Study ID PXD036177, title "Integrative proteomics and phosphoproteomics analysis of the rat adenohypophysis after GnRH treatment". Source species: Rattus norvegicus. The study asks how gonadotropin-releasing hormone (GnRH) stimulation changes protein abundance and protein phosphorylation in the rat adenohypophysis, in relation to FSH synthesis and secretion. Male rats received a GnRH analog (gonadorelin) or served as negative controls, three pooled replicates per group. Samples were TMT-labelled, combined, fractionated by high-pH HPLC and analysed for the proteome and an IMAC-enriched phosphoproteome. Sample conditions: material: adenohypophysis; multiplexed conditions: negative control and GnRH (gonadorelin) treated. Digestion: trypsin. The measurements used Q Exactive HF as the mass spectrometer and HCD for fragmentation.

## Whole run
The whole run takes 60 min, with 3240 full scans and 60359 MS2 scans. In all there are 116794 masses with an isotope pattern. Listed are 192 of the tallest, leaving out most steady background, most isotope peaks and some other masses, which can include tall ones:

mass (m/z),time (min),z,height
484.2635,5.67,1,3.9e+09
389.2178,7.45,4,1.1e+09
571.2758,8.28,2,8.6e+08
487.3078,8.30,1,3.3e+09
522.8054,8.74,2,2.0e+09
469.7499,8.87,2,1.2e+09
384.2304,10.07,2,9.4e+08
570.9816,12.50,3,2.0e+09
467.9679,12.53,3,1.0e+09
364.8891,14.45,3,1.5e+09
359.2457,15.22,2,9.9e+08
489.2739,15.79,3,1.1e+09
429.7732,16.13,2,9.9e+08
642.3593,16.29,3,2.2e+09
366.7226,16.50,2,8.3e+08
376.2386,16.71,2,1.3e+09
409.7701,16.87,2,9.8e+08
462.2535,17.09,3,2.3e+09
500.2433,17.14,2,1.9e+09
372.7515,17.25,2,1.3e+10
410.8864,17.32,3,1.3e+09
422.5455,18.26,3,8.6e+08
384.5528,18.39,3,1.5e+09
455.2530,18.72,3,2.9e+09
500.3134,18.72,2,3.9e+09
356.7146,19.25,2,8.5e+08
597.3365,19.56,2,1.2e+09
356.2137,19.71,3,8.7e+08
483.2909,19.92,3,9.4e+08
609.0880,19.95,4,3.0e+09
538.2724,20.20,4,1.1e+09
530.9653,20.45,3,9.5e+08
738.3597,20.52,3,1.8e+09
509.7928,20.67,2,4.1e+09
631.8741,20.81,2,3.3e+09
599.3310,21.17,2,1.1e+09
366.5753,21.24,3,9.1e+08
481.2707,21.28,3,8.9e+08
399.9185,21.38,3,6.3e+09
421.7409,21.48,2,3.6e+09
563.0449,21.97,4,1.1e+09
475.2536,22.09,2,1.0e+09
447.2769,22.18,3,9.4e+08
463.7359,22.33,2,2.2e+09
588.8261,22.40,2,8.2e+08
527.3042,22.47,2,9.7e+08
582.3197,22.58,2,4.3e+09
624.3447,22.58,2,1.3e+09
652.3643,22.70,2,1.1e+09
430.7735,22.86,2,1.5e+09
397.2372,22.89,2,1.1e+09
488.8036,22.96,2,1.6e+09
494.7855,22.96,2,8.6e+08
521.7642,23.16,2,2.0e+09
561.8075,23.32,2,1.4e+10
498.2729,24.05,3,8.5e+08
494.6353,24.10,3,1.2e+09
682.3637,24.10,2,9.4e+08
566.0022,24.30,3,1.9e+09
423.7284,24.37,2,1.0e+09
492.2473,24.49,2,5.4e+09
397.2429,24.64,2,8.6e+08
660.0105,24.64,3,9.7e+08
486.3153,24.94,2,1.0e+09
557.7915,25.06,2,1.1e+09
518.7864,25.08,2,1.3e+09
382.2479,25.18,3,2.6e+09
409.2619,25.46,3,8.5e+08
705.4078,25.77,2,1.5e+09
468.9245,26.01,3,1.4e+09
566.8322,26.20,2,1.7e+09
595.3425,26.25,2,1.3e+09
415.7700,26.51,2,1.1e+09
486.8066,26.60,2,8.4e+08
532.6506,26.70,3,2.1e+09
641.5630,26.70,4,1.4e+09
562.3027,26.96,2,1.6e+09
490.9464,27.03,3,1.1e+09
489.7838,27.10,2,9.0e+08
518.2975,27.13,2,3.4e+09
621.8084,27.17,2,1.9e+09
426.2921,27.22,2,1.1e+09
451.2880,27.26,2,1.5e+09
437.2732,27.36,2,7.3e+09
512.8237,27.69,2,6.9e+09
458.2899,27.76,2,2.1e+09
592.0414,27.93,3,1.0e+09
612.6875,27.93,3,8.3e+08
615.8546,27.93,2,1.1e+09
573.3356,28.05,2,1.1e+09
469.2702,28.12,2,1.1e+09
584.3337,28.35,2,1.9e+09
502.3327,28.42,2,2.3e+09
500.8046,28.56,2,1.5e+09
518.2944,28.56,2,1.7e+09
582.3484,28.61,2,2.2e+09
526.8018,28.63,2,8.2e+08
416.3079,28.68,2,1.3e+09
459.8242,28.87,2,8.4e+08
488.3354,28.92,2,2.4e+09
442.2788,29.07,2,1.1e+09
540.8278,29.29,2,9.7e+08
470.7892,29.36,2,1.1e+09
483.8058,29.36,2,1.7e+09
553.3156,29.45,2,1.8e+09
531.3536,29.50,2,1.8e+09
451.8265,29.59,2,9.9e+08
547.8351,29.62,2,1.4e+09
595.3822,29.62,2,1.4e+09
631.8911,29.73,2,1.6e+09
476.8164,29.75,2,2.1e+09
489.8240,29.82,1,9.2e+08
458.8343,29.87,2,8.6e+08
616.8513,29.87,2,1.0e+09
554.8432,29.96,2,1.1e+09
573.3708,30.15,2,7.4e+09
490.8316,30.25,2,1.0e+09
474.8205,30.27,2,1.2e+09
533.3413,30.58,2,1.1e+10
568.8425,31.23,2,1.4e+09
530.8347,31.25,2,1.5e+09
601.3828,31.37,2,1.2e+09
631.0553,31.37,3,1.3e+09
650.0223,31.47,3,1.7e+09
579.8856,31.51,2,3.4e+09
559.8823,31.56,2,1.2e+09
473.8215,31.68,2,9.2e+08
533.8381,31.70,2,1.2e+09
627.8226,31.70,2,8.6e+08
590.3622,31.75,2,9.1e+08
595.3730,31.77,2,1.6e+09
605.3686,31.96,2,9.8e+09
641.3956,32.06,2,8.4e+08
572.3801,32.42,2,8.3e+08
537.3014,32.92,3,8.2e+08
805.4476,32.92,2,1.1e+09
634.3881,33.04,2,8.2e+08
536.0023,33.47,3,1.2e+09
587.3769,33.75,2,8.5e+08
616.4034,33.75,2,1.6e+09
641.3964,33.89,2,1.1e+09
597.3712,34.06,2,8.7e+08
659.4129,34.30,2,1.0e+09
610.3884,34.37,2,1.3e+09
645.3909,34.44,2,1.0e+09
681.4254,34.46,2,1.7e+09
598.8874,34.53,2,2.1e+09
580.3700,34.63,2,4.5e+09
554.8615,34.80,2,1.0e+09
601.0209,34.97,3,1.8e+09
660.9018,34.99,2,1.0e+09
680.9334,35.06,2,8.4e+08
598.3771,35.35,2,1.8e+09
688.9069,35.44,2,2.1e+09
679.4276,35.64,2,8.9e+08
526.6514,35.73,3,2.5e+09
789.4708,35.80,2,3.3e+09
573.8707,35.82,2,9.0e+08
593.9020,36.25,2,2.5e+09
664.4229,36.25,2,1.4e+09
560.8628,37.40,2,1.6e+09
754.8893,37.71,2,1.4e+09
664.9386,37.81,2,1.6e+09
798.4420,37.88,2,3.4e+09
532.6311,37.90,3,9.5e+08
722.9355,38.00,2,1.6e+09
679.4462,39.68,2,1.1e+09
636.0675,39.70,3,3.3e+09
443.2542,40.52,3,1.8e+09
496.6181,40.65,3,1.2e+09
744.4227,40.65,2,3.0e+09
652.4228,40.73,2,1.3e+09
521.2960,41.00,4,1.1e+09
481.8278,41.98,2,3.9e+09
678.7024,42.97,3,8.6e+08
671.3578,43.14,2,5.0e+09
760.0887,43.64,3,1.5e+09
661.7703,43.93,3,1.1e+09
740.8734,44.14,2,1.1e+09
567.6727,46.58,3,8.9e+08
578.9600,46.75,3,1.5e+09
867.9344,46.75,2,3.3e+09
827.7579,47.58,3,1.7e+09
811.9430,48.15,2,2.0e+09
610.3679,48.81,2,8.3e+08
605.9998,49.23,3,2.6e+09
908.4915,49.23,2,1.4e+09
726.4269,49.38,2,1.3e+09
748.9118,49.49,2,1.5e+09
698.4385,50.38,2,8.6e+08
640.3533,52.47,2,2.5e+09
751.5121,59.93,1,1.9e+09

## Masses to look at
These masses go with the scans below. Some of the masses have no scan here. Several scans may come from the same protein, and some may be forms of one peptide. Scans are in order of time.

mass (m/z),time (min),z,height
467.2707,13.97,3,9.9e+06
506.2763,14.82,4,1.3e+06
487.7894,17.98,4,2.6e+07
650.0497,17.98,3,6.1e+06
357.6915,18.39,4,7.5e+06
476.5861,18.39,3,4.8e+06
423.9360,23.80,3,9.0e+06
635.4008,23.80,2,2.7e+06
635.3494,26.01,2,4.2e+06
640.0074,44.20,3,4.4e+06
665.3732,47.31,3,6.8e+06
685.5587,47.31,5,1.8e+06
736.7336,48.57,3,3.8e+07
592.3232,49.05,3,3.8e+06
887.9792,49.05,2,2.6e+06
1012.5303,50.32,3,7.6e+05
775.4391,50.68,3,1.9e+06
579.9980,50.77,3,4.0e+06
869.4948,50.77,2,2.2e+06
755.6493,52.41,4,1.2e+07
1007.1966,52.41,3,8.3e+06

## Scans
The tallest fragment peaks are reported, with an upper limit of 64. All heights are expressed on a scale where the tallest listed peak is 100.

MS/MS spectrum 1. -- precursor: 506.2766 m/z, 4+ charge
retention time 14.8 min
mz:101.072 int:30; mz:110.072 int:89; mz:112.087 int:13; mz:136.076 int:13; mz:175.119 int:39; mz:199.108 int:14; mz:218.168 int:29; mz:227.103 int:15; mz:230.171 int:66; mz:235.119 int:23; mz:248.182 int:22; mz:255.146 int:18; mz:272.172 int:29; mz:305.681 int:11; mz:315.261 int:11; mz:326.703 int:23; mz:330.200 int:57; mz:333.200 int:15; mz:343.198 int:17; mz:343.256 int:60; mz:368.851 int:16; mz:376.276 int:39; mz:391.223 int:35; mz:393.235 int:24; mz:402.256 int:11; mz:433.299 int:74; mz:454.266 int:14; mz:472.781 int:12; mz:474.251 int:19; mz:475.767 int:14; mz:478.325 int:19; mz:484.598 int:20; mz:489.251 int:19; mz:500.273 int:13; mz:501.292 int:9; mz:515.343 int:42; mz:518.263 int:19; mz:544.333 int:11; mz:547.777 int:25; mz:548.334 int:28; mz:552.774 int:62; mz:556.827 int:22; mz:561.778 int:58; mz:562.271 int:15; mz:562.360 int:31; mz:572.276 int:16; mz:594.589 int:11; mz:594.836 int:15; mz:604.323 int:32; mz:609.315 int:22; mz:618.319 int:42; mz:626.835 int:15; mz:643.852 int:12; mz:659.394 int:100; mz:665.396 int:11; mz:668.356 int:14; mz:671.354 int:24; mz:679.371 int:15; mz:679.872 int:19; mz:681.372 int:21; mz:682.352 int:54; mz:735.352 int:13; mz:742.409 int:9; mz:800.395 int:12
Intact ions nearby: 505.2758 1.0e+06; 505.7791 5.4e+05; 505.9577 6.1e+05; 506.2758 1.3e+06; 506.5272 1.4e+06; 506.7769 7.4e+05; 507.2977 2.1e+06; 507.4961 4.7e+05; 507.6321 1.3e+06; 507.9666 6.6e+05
ID: [TMT6plex]-ERDHGPNSLQPEGK[TMT6plex] (confidence 90%)
Source protein: Prospero homeobox 1 (Prox1, A0A8I6A8R7)
Marked peaks:
m/z 101.072: immonium Q
m/z 110.072: immonium H
m/z 112.087: immonium R-NH3
m/z 230.171: tag ion
m/z 330.200: y4 2+
m/z 376.276: y1
m/z 433.299: y2
m/z 518.263: b7 2+
m/z 544.333: y3-H2O
m/z 552.774: b8-H2O 2+
m/z 561.778: b8 2+
m/z 609.315: b9-H2O 2+
m/z 618.319: b9 2+
m/z 659.394: y4
m/z 682.352: b10 2+

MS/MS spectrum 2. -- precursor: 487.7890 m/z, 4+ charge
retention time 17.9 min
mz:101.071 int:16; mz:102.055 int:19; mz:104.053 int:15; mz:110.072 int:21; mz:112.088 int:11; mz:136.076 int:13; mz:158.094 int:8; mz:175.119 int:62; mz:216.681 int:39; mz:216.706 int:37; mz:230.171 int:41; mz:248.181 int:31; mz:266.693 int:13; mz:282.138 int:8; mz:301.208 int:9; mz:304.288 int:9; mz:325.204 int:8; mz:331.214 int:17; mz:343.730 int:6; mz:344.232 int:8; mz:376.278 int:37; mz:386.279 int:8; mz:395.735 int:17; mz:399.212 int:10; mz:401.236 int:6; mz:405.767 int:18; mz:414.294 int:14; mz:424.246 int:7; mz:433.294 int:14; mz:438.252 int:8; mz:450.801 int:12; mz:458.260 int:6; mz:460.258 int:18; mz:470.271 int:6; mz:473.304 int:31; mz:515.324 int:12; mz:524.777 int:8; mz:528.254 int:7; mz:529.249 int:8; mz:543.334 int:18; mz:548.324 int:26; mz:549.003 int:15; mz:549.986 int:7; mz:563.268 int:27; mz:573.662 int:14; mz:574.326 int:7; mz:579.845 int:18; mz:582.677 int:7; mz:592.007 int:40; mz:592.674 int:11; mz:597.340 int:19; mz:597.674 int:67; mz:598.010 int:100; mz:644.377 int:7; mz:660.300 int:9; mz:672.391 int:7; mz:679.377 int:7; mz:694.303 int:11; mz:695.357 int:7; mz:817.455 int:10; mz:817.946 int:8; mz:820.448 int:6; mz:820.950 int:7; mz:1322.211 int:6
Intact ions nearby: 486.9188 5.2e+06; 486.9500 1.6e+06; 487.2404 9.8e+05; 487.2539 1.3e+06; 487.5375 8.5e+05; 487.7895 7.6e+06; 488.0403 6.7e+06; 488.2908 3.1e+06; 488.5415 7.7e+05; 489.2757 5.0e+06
ID: [TMT6plex]-ALK[TMT6plex]EEEEK[TMT6plex]ER (confidence 99%)
Source protein: Ribonucleoside-diphosphate reductase (Rrm1, A0A8I5Y915)
Marked peaks:
m/z 102.055: immonium E
m/z 112.088: immonium R-NH3
m/z 158.094: y1-NH3
m/z 175.119: y1
m/z 230.171: tag ion
m/z 301.208: b1
m/z 331.214: y3 2+
m/z 386.279: b3 2+
m/z 395.735: y4 2+
m/z 414.294: b2
m/z 450.801: b4 2+
m/z 460.258: y5 2+
m/z 515.324: b5 2+
m/z 524.777: y6 2+
m/z 549.003: b8 3+
m/z 549.986: y9 3+
m/z 579.845: b6 2+
m/z 592.007: b9 3+

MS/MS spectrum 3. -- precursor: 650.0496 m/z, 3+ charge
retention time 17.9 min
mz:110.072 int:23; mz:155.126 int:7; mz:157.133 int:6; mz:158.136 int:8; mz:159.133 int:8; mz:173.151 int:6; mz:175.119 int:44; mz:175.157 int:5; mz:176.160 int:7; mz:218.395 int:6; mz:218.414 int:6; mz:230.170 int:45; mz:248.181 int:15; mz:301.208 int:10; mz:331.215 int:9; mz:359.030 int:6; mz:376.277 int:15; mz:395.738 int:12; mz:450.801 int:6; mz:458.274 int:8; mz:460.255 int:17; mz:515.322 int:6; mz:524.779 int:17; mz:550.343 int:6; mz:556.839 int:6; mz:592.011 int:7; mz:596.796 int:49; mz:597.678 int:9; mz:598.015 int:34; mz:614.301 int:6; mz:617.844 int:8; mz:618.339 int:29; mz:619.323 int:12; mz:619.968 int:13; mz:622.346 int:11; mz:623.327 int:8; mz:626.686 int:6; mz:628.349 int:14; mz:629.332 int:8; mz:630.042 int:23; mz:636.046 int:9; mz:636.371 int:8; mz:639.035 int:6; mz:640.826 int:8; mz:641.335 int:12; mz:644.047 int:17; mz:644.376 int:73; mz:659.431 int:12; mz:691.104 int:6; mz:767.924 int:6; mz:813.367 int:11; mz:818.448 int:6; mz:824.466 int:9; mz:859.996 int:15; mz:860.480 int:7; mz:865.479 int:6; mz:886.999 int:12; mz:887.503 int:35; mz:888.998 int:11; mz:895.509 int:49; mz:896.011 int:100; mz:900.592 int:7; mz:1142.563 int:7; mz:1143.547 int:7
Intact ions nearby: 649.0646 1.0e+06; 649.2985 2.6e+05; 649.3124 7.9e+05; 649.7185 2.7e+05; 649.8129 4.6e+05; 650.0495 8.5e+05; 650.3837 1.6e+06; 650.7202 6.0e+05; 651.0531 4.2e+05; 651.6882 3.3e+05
The same neutral mass as scan 2, in a different charge state and at about the same time. Recurring here: that scan's b1, b4 2+, b5 2+, y1, y3 2+, y4 2+, y5 2+ and y6 2+.
ID: [TMT6plex]-ALK[TMT6plex]EEEEK[TMT6plex]ER (confidence 99%)
Source protein: Ribonucleoside-diphosphate reductase (Rrm1, A0A8I5Y915)
Marked peaks:
m/z 175.119: y1
m/z 230.170: tag ion
m/z 301.208: b1
m/z 331.215: y3 2+
m/z 395.738: y4 2+
m/z 450.801: b4 2+
m/z 460.255: y5 2+
m/z 515.322: b5 2+
m/z 524.779: y6 2+
m/z 644.047: precursor-H2O 3+
m/z 644.376: b7 2+
m/z 767.924: y8 2+
m/z 824.466: y9 2+
m/z 887.503: b9 2+
m/z 900.592: b4

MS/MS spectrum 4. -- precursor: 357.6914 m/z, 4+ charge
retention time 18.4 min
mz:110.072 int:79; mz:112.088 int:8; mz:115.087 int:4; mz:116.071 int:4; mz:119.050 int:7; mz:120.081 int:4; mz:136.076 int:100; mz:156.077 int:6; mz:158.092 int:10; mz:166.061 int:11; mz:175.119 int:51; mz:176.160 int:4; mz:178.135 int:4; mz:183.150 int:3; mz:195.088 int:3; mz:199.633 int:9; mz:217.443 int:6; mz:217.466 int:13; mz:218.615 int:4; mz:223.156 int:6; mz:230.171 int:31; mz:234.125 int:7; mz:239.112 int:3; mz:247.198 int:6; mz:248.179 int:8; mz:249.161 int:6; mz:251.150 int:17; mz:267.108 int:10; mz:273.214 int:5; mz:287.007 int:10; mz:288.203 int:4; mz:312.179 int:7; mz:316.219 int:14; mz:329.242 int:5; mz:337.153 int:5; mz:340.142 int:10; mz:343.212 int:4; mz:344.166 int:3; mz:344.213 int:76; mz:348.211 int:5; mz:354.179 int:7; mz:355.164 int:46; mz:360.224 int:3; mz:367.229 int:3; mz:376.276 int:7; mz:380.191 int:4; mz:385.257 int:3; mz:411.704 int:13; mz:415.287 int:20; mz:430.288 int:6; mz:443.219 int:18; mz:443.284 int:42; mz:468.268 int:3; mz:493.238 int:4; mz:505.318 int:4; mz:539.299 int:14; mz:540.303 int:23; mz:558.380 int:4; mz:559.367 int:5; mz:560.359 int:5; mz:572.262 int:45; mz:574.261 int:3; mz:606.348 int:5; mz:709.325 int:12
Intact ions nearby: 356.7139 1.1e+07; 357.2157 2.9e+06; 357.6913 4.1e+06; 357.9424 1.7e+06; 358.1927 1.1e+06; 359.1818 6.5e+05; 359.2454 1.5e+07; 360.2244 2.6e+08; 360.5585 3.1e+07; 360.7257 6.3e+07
ID: [TMT6plex]-NVYLHEMHR (confidence 99%)
Source protein: Microtubule-associated protein 9 (Map9, D3ZAG3)
Marked peaks:
m/z 110.072: immonium H
m/z 112.088: immonium R-NH3
m/z 136.076: immonium Y
m/z 158.092: y1-NH3
m/z 175.119: y1
m/z 223.156: internal LH-CO
m/z 230.171: tag ion
m/z 239.112: internal HE-CO
m/z 251.150: internal LH
m/z 267.108: internal HE
m/z 312.179: y2
m/z 316.219: a1
m/z 344.213: b1
m/z 355.164: y5 2+
m/z 380.191: internal LHE
m/z 411.704: y6 2+
m/z 415.287: a2
m/z 443.219: y3
m/z 443.284: b2
m/z 493.238: y7 2+
m/z 572.262: y4
m/z 606.348: b3
m/z 709.325: y5

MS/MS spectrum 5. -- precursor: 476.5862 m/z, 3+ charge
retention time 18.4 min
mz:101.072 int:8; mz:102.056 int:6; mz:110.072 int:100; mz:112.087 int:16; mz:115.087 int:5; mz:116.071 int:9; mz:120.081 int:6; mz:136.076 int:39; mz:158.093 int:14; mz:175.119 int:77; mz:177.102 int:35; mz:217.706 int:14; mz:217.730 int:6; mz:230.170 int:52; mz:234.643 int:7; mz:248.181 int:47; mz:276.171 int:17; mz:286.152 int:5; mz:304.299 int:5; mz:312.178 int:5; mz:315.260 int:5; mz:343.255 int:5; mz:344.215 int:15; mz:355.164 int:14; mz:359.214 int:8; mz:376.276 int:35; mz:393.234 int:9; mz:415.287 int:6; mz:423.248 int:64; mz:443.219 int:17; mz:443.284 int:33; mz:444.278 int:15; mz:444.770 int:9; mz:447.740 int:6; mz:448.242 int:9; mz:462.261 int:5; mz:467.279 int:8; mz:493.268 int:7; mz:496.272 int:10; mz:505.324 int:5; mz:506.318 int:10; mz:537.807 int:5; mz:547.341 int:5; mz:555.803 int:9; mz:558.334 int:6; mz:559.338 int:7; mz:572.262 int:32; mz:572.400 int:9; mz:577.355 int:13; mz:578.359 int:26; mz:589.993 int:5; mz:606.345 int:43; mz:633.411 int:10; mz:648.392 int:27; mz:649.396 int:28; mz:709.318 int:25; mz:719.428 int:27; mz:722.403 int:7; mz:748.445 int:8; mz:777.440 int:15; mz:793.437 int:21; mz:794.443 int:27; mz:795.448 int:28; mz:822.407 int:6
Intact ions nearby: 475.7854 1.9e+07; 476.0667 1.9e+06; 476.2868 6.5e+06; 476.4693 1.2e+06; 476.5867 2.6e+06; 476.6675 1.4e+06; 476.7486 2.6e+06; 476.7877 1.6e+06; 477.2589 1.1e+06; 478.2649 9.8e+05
Same neutral mass as scan 4, at another charge and at about the same time. The peaks in common include that scan's b2, b3, y1, y2, y3, y4, y5 and y5 2+.
ID: [TMT6plex]-NVYLHEMHR (confidence 99%)
Source protein: Microtubule-associated protein 9 (Map9, D3ZAG3)
Marked peaks:
m/z 102.056: immonium E
m/z 110.072: immonium H
m/z 112.087: immonium R-NH3
m/z 136.076: immonium Y
m/z 158.093: y1-NH3
m/z 175.119: y1
m/z 230.170: tag ion
m/z 312.178: y2
m/z 344.215: b1
m/z 355.164: y5 2+
m/z 415.287: a2
m/z 443.219: y3
m/z 443.284: b2
m/z 493.268: b6 2+
m/z 572.262: y4
m/z 606.345: b3
m/z 709.318: y5
m/z 719.428: b4
m/z 822.407: y6

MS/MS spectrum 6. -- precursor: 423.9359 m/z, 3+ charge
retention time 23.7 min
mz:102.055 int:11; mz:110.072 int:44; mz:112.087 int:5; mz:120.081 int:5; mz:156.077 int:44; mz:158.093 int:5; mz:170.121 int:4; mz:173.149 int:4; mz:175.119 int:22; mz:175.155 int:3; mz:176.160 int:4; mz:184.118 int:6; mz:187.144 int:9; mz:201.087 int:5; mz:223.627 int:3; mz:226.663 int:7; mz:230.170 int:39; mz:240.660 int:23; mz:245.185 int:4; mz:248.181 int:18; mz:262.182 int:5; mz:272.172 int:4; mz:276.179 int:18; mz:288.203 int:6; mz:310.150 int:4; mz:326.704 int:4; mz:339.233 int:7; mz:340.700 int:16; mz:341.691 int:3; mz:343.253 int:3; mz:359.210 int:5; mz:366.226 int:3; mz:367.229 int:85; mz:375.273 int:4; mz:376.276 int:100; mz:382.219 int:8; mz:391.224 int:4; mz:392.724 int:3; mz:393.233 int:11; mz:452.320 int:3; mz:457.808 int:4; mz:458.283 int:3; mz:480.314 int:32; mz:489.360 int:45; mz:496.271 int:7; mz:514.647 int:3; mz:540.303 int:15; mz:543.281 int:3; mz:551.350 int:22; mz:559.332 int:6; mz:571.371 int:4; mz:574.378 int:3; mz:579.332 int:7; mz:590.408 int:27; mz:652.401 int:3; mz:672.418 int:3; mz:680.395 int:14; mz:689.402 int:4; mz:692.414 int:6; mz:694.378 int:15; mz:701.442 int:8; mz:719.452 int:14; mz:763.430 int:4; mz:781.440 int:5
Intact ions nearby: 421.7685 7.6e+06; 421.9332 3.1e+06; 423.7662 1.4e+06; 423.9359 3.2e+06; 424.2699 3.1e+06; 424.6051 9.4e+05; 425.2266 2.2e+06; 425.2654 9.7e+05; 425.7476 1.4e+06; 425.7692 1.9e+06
ID: [TMT6plex]-HLAETLK[TMT6plex] (confidence 98%)
Source protein: Prospero homeobox 1 (Prox1, A0A8I6A8R7)
Marked peaks:
m/z 102.055: immonium E
m/z 110.072: immonium H
m/z 184.118: b1 2+
m/z 201.087: internal AE
m/z 230.170: tag ion
m/z 240.660: b2 2+
m/z 245.185: y2 2+
m/z 276.179: b3 2+
m/z 339.233: a1
m/z 340.700: b4 2+
m/z 367.229: b1
m/z 376.276: y1
m/z 382.219: b5-H2O 2+
m/z 391.224: b5 2+
m/z 452.320: a2
m/z 480.314: b2
m/z 489.360: y2
m/z 551.350: b3
m/z 590.408: y3
m/z 652.401: a4
m/z 680.395: b4
m/z 701.442: y4-H2O
m/z 719.452: y4
m/z 763.430: b5-H2O
m/z 781.440: b5

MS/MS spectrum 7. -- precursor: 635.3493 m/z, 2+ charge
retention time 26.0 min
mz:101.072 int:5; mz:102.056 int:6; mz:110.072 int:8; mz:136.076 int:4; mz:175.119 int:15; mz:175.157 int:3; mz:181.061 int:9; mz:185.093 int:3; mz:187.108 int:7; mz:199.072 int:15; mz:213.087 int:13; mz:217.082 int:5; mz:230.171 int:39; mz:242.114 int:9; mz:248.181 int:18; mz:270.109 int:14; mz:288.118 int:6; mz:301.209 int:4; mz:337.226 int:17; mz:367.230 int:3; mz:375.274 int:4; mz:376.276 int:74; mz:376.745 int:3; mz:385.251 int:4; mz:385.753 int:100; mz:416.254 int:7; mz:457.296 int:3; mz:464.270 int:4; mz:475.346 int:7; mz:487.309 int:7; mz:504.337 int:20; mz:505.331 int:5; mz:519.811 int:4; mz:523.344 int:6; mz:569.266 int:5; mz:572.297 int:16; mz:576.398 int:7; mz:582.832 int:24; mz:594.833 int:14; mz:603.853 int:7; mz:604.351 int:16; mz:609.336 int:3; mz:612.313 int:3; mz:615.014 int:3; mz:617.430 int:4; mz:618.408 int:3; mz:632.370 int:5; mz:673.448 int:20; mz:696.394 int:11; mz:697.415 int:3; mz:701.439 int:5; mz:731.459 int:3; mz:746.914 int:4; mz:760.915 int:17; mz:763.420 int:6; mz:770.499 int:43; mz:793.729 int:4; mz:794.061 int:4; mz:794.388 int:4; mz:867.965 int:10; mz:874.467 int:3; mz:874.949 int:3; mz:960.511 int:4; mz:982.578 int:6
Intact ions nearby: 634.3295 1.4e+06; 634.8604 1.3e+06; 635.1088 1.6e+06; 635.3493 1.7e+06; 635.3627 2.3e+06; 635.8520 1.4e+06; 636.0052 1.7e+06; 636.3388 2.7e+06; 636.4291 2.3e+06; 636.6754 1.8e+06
ID: [Acetyl]-SSAPDPPTVK[TMT6plex] (confidence 99%)
Source protein: Small integral membrane protein 8 (Smim8, A6IIN4)
Marked peaks:
m/z 102.056: a1
m/z 185.093: internal PD-CO
m/z 199.072: b2-H2O
m/z 213.087: internal PD
m/z 217.082: b2
m/z 230.171: tag ion
m/z 270.109: b3-H2O
m/z 288.118: b3
m/z 376.276: y1
m/z 376.745: y5-H2O 2+
m/z 385.753: y5 2+
m/z 475.346: y2
m/z 576.398: y3
m/z 673.448: y4
m/z 770.499: y5
m/z 982.578: y7

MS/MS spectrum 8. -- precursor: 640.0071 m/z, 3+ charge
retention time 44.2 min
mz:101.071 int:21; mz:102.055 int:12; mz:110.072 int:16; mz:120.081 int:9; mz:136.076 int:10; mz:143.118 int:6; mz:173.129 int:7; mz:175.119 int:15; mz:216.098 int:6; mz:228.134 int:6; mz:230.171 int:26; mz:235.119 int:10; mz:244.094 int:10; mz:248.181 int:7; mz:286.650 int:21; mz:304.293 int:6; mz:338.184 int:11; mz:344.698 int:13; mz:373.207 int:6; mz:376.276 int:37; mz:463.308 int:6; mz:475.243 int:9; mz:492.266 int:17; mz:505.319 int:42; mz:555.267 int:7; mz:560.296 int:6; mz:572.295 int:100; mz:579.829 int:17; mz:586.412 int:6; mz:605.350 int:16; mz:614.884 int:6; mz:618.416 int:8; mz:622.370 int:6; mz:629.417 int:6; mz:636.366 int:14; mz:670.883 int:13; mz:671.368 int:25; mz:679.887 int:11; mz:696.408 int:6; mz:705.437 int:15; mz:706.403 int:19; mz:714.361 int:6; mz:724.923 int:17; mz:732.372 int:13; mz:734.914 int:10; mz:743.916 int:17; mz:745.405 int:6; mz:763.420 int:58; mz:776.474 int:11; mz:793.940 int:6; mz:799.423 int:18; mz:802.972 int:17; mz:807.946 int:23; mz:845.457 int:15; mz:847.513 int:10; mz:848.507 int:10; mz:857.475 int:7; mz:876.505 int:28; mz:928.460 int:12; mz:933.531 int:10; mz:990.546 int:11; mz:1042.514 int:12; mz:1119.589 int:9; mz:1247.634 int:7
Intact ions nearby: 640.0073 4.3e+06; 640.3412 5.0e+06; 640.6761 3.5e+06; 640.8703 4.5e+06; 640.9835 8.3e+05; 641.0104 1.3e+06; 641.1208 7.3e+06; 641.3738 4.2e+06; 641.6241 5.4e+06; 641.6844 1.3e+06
ID: [TMT6plex]-FN[Deamidated]LTGLNEQVPHYR (confidence 98%)
Source protein: Casein kinase II subunit beta (Csnk2b, P67874)
Marked peaks:
m/z 101.071: immonium Q
m/z 102.055: immonium E
m/z 110.072: immonium H
m/z 120.081: immonium F
m/z 136.076: immonium Y
m/z 175.119: y1
m/z 216.098: internal NE-CO
m/z 228.134: internal LN
m/z 230.171: tag ion
m/z 235.119: internal PH
m/z 244.094: internal NE
m/z 286.650: y4 2+
m/z 338.184: y2
m/z 475.243: y3
m/z 492.266: b2
m/z 555.267: y4-NH3
m/z 572.295: y4
m/z 605.350: b3
m/z 671.368: y5
m/z 706.403: b4
m/z 745.405: b5-H2O
m/z 763.420: b5
m/z 799.423: y6
m/z 848.507: a6
m/z 876.505: b6
m/z 928.460: y7
m/z 990.546: b7
m/z 1042.514: y8
m/z 1119.589: b8

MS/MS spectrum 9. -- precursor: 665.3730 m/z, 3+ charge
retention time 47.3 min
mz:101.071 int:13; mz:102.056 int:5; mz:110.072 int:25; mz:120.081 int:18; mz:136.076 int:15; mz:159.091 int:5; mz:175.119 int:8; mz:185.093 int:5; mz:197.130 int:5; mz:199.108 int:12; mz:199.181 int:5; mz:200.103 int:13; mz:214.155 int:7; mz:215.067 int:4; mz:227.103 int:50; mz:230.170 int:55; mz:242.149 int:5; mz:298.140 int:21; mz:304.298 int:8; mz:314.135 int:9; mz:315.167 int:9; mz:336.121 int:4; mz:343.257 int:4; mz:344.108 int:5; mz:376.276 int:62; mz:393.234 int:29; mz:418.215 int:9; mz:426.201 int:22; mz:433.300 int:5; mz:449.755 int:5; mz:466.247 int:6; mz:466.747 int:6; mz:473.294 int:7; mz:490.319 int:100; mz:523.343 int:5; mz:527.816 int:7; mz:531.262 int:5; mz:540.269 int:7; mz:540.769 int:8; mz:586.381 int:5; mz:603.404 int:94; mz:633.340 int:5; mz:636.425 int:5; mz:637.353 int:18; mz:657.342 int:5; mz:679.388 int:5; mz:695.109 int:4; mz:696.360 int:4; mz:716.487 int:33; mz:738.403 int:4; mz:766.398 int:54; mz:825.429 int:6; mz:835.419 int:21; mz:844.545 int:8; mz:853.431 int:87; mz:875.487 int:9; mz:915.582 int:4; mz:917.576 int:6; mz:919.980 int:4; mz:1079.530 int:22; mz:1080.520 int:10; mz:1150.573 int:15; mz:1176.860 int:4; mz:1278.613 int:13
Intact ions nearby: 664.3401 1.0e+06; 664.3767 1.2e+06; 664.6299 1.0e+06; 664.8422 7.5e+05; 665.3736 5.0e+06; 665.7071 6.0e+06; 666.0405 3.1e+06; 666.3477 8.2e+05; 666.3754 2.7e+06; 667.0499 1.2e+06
ID: [TMT6plex]-YPFESPEAQLLNK[TMT6plex] (confidence 99%)
Source protein: Ribonucleoside-diphosphate reductase (Rrm1, A0A8I5Y915)
Marked peaks:
m/z 101.071: immonium Q
m/z 102.056: immonium E
m/z 120.081: immonium F
m/z 136.076: immonium Y
m/z 185.093: internal SP
m/z 199.108: internal PE-CO
m/z 200.103: internal AQ
m/z 214.155: internal QL-CO
m/z 227.103: internal PE
m/z 230.170: tag ion
m/z 242.149: internal QL
m/z 298.140: internal PEA
m/z 314.135: internal ESP
m/z 376.276: y1
m/z 393.234: b1
m/z 426.201: internal PEAQ
m/z 473.294: y2-NH3
m/z 490.319: y2
m/z 586.381: y3-NH3
m/z 603.404: y3
m/z 637.353: b3
m/z 679.388: y10 2+
m/z 716.487: y4
m/z 738.403: a4
m/z 766.398: b4
m/z 835.419: b5-H2O
m/z 844.545: y5
m/z 853.431: b5
m/z 915.582: y6
m/z 1079.530: b7
m/z 1150.573: b8
m/z 1278.613: b9

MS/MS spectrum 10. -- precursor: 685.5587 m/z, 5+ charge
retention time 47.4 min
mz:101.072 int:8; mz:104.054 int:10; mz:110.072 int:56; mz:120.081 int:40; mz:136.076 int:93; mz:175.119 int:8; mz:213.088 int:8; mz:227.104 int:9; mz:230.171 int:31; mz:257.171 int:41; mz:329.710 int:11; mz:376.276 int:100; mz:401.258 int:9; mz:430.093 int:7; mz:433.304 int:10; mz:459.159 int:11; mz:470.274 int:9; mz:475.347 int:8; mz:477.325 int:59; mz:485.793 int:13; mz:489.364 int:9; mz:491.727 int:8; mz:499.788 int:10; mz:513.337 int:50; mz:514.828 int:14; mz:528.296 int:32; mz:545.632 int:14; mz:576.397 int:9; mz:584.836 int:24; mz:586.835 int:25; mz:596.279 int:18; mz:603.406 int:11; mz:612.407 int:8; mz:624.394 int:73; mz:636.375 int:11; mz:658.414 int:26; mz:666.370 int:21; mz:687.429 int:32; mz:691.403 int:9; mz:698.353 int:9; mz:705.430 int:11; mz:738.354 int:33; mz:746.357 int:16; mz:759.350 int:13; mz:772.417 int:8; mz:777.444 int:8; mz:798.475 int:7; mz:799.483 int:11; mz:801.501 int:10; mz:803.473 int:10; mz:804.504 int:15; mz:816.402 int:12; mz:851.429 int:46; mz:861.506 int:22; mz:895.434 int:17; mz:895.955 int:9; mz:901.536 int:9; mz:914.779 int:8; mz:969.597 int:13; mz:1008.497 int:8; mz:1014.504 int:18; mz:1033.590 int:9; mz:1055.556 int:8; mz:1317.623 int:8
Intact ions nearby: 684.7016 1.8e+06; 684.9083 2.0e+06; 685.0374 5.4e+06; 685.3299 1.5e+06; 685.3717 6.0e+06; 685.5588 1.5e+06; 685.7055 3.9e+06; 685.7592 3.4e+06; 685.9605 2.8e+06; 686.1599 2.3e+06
ID: [TMT6plex]-YIANLGHGLYPDMDPEHVGAFVDAVHK[TMT6plex] (confidence 99%)
Source protein: Uroporphyrinogen decarboxylase (Urod, A0A9K3Y7K6)
Marked peaks:
m/z 104.054: immonium M
m/z 110.072: immonium H
m/z 120.081: immonium F
m/z 136.076: immonium Y
m/z 213.088: internal PD
m/z 227.104: internal PE
m/z 230.171: tag ion
m/z 257.171: y2 2+
m/z 376.276: y1
m/z 459.159: internal PDMD
m/z 470.274: y11 3+
m/z 499.788: b7 2+
m/z 513.337: y2
m/z 528.296: b8 2+
m/z 545.632: y13 3+
m/z 584.836: b9 2+
m/z 586.835: y9 2+
m/z 612.407: y3
m/z 636.375: y10 2+
m/z 666.370: b10 2+
m/z 691.403: b4
m/z 698.353: y17 3+
m/z 772.417: b12 2+
m/z 798.475: y5
m/z 861.506: b6
m/z 895.434: b14 2+
m/z 1008.497: b16 2+

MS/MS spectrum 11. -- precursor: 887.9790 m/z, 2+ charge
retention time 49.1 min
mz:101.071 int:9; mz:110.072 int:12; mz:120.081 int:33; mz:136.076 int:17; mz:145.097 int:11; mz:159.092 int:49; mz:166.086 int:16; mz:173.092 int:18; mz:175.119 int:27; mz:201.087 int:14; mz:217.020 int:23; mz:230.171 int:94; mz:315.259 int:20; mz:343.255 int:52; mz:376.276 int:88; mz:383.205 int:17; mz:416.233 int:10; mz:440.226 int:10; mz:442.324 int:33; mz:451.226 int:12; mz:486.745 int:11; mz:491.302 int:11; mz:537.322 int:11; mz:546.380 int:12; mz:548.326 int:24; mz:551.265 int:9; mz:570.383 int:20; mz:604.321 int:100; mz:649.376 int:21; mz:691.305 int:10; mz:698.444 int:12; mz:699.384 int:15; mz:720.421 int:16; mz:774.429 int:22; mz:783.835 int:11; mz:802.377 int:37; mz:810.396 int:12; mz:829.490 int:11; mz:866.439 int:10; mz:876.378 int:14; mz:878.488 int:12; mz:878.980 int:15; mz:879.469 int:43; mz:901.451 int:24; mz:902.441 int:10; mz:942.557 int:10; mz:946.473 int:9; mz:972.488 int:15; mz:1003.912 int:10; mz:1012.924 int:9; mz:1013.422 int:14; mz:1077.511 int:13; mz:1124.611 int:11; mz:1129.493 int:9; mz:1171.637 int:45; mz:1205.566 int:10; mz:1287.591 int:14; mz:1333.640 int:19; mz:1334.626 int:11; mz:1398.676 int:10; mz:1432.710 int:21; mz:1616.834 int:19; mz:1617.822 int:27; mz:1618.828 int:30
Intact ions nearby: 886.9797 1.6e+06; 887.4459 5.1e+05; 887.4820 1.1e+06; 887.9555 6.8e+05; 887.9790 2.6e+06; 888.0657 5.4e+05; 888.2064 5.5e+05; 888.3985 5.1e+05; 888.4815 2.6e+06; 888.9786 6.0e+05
ID: [TMT6plex]-LVQQMLNDFGPQR (confidence 99%)
Source protein: Uroporphyrinogen decarboxylase (Urod, A0A9K3Y7K6)
Marked peaks:
m/z 101.071: immonium Q
m/z 120.081: immonium F
m/z 175.119: y1
m/z 230.171: tag ion
m/z 315.259: a1
m/z 343.255: b1
m/z 383.205: y3-NH3
m/z 440.226: y4-NH3
m/z 442.324: b2
m/z 570.383: b3
m/z 604.321: y5
m/z 698.444: b4
m/z 829.490: b5
m/z 878.980: precursor-H2O 2+
m/z 879.469: precursor-NH3 2+
m/z 942.557: b6
m/z 946.473: y8
m/z 1077.511: y9
m/z 1171.637: b8
m/z 1205.566: y10
m/z 1333.640: y11
m/z 1432.710: y12

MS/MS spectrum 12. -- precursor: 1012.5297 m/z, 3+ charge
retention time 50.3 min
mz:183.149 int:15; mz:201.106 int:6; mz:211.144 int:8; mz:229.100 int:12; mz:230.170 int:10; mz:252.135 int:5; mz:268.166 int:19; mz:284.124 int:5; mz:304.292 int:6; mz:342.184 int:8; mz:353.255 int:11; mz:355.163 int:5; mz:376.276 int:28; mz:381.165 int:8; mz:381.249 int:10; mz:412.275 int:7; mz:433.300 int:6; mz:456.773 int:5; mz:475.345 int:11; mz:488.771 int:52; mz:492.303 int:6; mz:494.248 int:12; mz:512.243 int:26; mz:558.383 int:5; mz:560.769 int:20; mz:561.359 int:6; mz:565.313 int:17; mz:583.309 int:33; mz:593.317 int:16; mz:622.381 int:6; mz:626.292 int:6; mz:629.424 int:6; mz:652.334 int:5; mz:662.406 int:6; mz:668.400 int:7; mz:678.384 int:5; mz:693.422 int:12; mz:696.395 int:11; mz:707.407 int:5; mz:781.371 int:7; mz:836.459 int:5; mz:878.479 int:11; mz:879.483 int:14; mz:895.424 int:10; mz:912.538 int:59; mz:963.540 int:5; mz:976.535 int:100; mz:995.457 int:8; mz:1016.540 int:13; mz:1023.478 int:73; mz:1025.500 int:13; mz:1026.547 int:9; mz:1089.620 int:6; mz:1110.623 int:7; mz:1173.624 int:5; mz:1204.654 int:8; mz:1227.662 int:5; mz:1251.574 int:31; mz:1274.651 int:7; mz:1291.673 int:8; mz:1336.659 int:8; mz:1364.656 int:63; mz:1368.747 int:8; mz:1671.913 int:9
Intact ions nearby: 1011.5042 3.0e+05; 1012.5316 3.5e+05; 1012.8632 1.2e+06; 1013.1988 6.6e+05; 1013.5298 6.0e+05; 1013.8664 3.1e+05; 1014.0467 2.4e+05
ID: [TMT6plex]-VYC[Carbamidomethyl]ENQPMLPIGLSDIPGEAM[Oxidation]VK[TMT6plex] (confidence 99%)
Source protein: Casein kinase II subunit beta (Csnk2b, P67874)
Marked peaks:
m/z 183.149: internal LP-CO
m/z 201.106: internal PM-CO
m/z 211.144: internal LP
m/z 229.100: internal PM
m/z 230.170: tag ion
m/z 268.166: internal PIG
m/z 284.124: internal PGE
m/z 342.184: internal PML
m/z 355.163: internal PGEA
m/z 376.276: y1
m/z 381.249: internal LPIG
m/z 456.773: y7-CH4SO 2+
m/z 475.345: y2
m/z 488.771: y7 2+
m/z 492.303: b2
m/z 558.383: y3-CH4SO
m/z 583.309: internal PIGLSD
m/z 622.381: y3
m/z 629.424: y4-CH4SO
m/z 652.334: b3
m/z 693.422: y4
m/z 781.371: b4
m/z 836.459: y14 2+
m/z 879.483: y6
m/z 895.424: b5
m/z 912.538: y7-CH4SO
m/z 976.535: y7
m/z 1023.478: b6
m/z 1089.620: y8
m/z 1204.654: y9
m/z 1251.574: b8
m/z 1274.651: y10-NH3
m/z 1291.673: y10
m/z 1336.659: a9
m/z 1364.656: b9
m/z 1671.913: y14

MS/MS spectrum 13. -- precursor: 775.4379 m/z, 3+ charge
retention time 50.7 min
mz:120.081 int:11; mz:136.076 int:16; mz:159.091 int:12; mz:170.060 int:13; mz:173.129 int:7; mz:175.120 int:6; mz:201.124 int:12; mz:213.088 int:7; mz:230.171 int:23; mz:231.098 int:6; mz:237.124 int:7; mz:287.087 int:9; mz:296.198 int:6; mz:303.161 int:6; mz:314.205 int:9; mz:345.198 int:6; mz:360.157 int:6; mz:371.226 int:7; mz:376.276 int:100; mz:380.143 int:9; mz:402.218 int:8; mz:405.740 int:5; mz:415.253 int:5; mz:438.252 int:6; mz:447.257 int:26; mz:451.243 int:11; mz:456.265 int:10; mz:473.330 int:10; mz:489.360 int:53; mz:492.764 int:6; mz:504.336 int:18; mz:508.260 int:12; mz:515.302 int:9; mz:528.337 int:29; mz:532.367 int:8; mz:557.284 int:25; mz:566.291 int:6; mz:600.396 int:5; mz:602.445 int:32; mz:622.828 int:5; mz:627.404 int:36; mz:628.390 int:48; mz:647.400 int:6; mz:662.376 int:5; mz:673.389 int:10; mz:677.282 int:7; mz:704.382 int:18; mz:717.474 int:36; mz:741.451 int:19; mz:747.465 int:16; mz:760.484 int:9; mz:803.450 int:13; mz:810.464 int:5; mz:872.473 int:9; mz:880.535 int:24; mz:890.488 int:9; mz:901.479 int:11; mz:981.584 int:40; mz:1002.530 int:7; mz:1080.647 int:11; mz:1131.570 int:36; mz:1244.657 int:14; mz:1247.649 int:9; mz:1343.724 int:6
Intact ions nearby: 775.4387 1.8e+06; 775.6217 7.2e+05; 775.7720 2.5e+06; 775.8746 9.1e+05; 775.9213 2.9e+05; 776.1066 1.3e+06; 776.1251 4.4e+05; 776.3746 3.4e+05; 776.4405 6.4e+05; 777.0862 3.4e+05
ID: [TMT6plex]-NAIVNC[Carbamidomethyl]TELVTYDLIK[TMT6plex] (confidence 99%)
Source protein: Dicarboxylate carrier UCP2 (Ucp2, P56500)
Marked peaks:
m/z 136.076: immonium Y
m/z 173.129: internal VT-CO
m/z 201.124: internal VT
m/z 213.088: internal TE-H2O
m/z 230.171: tag ion
m/z 231.098: internal TE
m/z 296.198: internal LVT-H2O
m/z 314.205: internal LVT
m/z 376.276: y1
m/z 380.143: internal TYD
m/z 415.253: b2
m/z 489.360: y2
m/z 528.337: b3
m/z 602.445: y3
m/z 627.404: b4
m/z 717.474: y4
m/z 741.451: b5
m/z 880.535: y5
m/z 901.479: b6
m/z 981.584: y6
m/z 1002.530: b7
m/z 1080.647: y7
m/z 1131.570: b8
m/z 1244.657: b9
m/z 1343.724: b10

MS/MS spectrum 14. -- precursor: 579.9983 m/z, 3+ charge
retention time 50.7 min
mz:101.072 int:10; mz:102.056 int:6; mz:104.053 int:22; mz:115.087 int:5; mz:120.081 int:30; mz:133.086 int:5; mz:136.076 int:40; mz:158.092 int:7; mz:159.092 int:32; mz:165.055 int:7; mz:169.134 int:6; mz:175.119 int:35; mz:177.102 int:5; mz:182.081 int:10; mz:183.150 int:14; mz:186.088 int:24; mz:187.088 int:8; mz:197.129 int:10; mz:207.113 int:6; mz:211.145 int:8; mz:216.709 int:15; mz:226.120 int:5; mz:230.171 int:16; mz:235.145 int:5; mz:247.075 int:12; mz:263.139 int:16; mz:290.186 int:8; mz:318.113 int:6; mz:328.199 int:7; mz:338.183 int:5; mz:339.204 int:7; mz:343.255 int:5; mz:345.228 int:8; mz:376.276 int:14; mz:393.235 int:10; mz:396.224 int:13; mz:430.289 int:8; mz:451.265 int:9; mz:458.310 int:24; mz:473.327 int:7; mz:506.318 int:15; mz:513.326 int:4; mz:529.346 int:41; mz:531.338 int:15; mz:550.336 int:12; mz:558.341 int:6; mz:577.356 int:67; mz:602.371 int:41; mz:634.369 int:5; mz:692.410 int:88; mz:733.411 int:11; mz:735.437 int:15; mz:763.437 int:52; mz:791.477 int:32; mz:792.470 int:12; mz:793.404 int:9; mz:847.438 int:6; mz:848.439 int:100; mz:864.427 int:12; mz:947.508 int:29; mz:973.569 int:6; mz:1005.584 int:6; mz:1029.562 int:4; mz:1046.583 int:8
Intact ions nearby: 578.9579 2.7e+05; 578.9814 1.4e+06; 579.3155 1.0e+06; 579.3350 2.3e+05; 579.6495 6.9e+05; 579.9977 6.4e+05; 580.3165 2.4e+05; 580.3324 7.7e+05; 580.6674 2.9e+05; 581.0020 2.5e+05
ID: [TMT6plex]-TVTAMDVVYALK[Acetyl]R (confidence 90%)
Source protein: Histone H4 (H4c2, P62804)
Marked peaks:
m/z 104.053: immonium M
m/z 136.076: immonium Y
m/z 158.092: y1-NH3
m/z 175.119: y1
m/z 230.171: tag ion
m/z 235.145: internal VY-CO
m/z 247.075: internal MD
m/z 263.139: internal VY
m/z 318.113: internal AMD
m/z 328.199: y2-NH3
m/z 345.228: y2
m/z 430.289: b2
m/z 458.310: y3
m/z 513.326: b3-H2O
m/z 529.346: y4
m/z 531.338: b3
m/z 602.371: b4
m/z 692.410: y5
m/z 733.411: b5
m/z 791.477: y6
m/z 848.439: b6
m/z 947.508: b7
m/z 1005.584: y8
m/z 1046.583: b8

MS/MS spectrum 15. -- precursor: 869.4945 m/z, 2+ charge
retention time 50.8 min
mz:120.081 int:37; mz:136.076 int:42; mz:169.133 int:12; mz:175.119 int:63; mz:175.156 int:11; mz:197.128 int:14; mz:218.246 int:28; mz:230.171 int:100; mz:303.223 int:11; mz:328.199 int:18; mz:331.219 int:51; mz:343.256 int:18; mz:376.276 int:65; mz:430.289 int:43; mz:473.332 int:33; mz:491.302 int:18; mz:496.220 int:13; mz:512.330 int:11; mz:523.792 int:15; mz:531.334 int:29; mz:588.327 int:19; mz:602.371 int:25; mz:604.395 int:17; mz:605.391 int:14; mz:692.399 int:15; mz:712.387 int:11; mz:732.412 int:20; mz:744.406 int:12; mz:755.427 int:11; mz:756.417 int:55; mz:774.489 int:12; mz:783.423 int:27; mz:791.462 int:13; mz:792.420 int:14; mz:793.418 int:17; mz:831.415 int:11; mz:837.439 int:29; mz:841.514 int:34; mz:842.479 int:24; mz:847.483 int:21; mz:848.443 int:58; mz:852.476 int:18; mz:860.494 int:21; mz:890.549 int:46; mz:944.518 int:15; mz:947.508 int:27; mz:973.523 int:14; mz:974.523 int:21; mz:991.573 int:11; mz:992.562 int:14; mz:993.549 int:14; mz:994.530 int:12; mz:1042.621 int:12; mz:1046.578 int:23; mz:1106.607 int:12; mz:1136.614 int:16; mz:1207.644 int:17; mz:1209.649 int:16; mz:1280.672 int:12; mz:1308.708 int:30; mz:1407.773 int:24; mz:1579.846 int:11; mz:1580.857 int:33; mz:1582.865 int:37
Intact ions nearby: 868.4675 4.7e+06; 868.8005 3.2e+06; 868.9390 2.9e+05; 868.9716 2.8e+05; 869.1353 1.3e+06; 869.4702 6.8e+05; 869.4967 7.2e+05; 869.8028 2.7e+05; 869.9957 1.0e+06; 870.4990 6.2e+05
The same neutral mass as scan 14, in a different charge state and at about the same time. The peaks in common include that scan's b2, b3, b4, b6, b7, b8, y1 and y5.
ID: [TMT6plex]-TVTAMDVVYALK[Acetyl]R (confidence 90%)
Source protein: Histone H4 (H4c2, P62804)
Marked peaks:
m/z 136.076: immonium Y
m/z 175.119: y1
m/z 230.171: tag ion
m/z 303.223: a1
m/z 328.199: y2-NH3
m/z 331.219: b1
m/z 430.289: b2
m/z 531.334: b3
m/z 602.371: b4
m/z 692.399: y5
m/z 848.443: b6
m/z 860.494: precursor-H2O 2+
m/z 890.549: y7
m/z 947.508: b7
m/z 1046.578: b8
m/z 1136.614: y9
m/z 1207.644: y10
m/z 1209.649: b9
m/z 1280.672: b10
m/z 1308.708: y11
m/z 1407.773: y12

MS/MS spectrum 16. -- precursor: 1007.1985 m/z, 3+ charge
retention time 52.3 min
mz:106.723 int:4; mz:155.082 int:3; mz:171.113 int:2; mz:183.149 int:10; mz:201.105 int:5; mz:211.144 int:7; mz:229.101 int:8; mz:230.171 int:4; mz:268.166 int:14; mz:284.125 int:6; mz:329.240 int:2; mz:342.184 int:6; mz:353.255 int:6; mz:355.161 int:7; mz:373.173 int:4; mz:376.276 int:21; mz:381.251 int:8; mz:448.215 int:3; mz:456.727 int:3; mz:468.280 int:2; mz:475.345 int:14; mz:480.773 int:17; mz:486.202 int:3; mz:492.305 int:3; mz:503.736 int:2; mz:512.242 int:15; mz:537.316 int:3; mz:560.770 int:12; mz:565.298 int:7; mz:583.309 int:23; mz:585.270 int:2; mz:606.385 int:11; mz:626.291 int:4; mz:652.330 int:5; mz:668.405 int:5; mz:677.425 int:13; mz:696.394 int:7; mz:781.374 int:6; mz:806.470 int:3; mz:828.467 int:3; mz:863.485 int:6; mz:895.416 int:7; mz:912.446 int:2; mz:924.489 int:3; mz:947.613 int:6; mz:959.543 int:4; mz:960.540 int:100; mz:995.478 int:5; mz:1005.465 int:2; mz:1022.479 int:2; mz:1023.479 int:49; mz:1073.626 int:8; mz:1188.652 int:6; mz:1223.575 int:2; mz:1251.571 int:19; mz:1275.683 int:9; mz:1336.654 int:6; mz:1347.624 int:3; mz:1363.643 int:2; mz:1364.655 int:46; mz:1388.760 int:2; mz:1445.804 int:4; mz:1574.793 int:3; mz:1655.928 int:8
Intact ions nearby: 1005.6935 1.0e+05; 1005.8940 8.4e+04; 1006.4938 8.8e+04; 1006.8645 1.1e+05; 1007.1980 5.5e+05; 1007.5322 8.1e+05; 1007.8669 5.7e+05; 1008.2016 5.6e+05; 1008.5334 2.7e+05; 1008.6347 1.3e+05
Relative to scan 12, this peptide measures about 15.99 Da lighter. Shared peaks include scan 12's b3, b4, b5, b6, b8, b9, y1 and y2. Shifted by that mass, divided by the ion's charge: that scan's y3 to 606.385, y4 to 677.425, y6 to 863.485, y7 to 960.540, y7 2+ to 480.773.
ID: [TMT6plex]-VYC[Carbamidomethyl]ENQPMLPIGLSDIPGEAMVK[TMT6plex] (confidence 99%)
Source protein: Casein kinase II subunit beta (Csnk2b, P67874)
Marked peaks:
m/z 155.082: internal PG
m/z 171.113: internal IG
m/z 183.149: internal LP-CO
m/z 201.105: internal PM-CO
m/z 211.144: internal LP
m/z 229.101: internal PM
m/z 230.171: tag ion
m/z 268.166: internal PIG
m/z 284.125: internal PGE
m/z 329.240: b1
m/z 342.184: internal PML
m/z 355.161: internal PGEA
m/z 373.173: internal GLSD
m/z 376.276: y1
m/z 381.251: internal LPIG
m/z 468.280: internal PIGLS
m/z 475.345: y2
m/z 480.773: y7 2+
m/z 486.202: internal PGEAM
m/z 492.305: b2
m/z 537.316: y8 2+
m/z 583.309: internal PIGLSD
m/z 585.270: internal PGEAMV
m/z 606.385: y3
m/z 652.330: b3
m/z 677.425: y4
m/z 781.374: b4
m/z 806.470: y5
m/z 828.467: y14 2+
m/z 863.485: y6
m/z 895.416: b5
m/z 960.540: y7
m/z 995.478: a6
m/z 1005.465: b6-H2O
m/z 1023.479: b6
m/z 1073.626: y8
m/z 1188.652: y9
m/z 1223.575: a8
m/z 1251.571: b8
m/z 1275.683: y10
m/z 1336.654: a9
m/z 1347.624: b9-NH3
m/z 1364.655: b9
m/z 1388.760: y11
m/z 1574.793: b11
m/z 1655.928: y14

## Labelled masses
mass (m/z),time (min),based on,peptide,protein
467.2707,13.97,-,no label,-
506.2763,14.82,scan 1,[TMT6plex]-ERDHGPNSLQPEGK[TMT6plex],Prox1
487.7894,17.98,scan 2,[TMT6plex]-ALK[TMT6plex]EEEEK[TMT6plex]ER,Rrm1
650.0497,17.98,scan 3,[TMT6plex]-ALK[TMT6plex]EEEEK[TMT6plex]ER,Rrm1
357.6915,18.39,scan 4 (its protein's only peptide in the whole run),[TMT6plex]-NVYLHEMHR,Map9 (rests on one peptide)
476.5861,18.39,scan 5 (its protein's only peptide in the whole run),[TMT6plex]-NVYLHEMHR,Map9 (rests on one peptide)
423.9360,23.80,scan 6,[TMT6plex]-HLAETLK[TMT6plex],Prox1
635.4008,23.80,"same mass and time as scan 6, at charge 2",[TMT6plex]-HLAETLK[TMT6plex],Prox1
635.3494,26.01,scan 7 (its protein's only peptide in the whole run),[Acetyl]-SSAPDPPTVK[TMT6plex],Smim8 (rests on one peptide)
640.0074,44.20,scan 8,[TMT6plex]-FN[Deamidated]LTGLNEQVPHYR,Csnk2b
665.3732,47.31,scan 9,[TMT6plex]-YPFESPEAQLLNK[TMT6plex],Rrm1
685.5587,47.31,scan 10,[TMT6plex]-YIANLGHGLYPDMDPEHVGAFVDAVHK[TMT6plex],Urod
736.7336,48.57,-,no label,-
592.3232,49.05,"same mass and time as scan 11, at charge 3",[TMT6plex]-LVQQMLNDFGPQR,Urod
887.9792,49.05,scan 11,[TMT6plex]-LVQQMLNDFGPQR,Urod
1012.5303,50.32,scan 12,[TMT6plex]-VYC[Carbamidomethyl]ENQPMLPIGLSDIPGEAM[Oxidation]VK[TMT6plex],Csnk2b
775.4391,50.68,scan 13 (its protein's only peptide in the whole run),[TMT6plex]-NAIVNC[Carbamidomethyl]TELVTYDLIK[TMT6plex],Ucp2 (rests on one peptide)
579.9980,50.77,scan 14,[TMT6plex]-TVTAMDVVYALK[Acetyl]R,H4c2
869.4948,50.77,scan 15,[TMT6plex]-TVTAMDVVYALK[Acetyl]R,H4c2
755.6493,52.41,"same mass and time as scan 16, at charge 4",[TMT6plex]-VYC[Carbamidomethyl]ENQPMLPIGLSDIPGEAMVK[TMT6plex],Csnk2b
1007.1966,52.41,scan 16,[TMT6plex]-VYC[Carbamidomethyl]ENQPMLPIGLSDIPGEAMVK[TMT6plex],Csnk2b

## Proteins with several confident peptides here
- Scans 1 and 6: 2 peptides of Prospero homeobox 1 (Prox1, A0A8I6A8R7). These scans cover residues 250-270 of its 628 residues.
- Scans 2, 3 and 9: 2 peptides of Ribonucleoside-diphosphate reductase (Rrm1, A0A8I5Y915). These scans cover residues 521-533 and 767-776 of its 796 residues.
- Scans 8, 12 and 16: 2 peptides of Casein kinase II subunit beta (Csnk2b, P67874). These scans cover residues 34-47 and 112-134 of its 215 residues.
- Scans 10 and 11: 2 peptides of Uroporphyrinogen decarboxylase (Urod, A0A9K3Y7K6). These scans cover residues 320-359 of its 367 residues.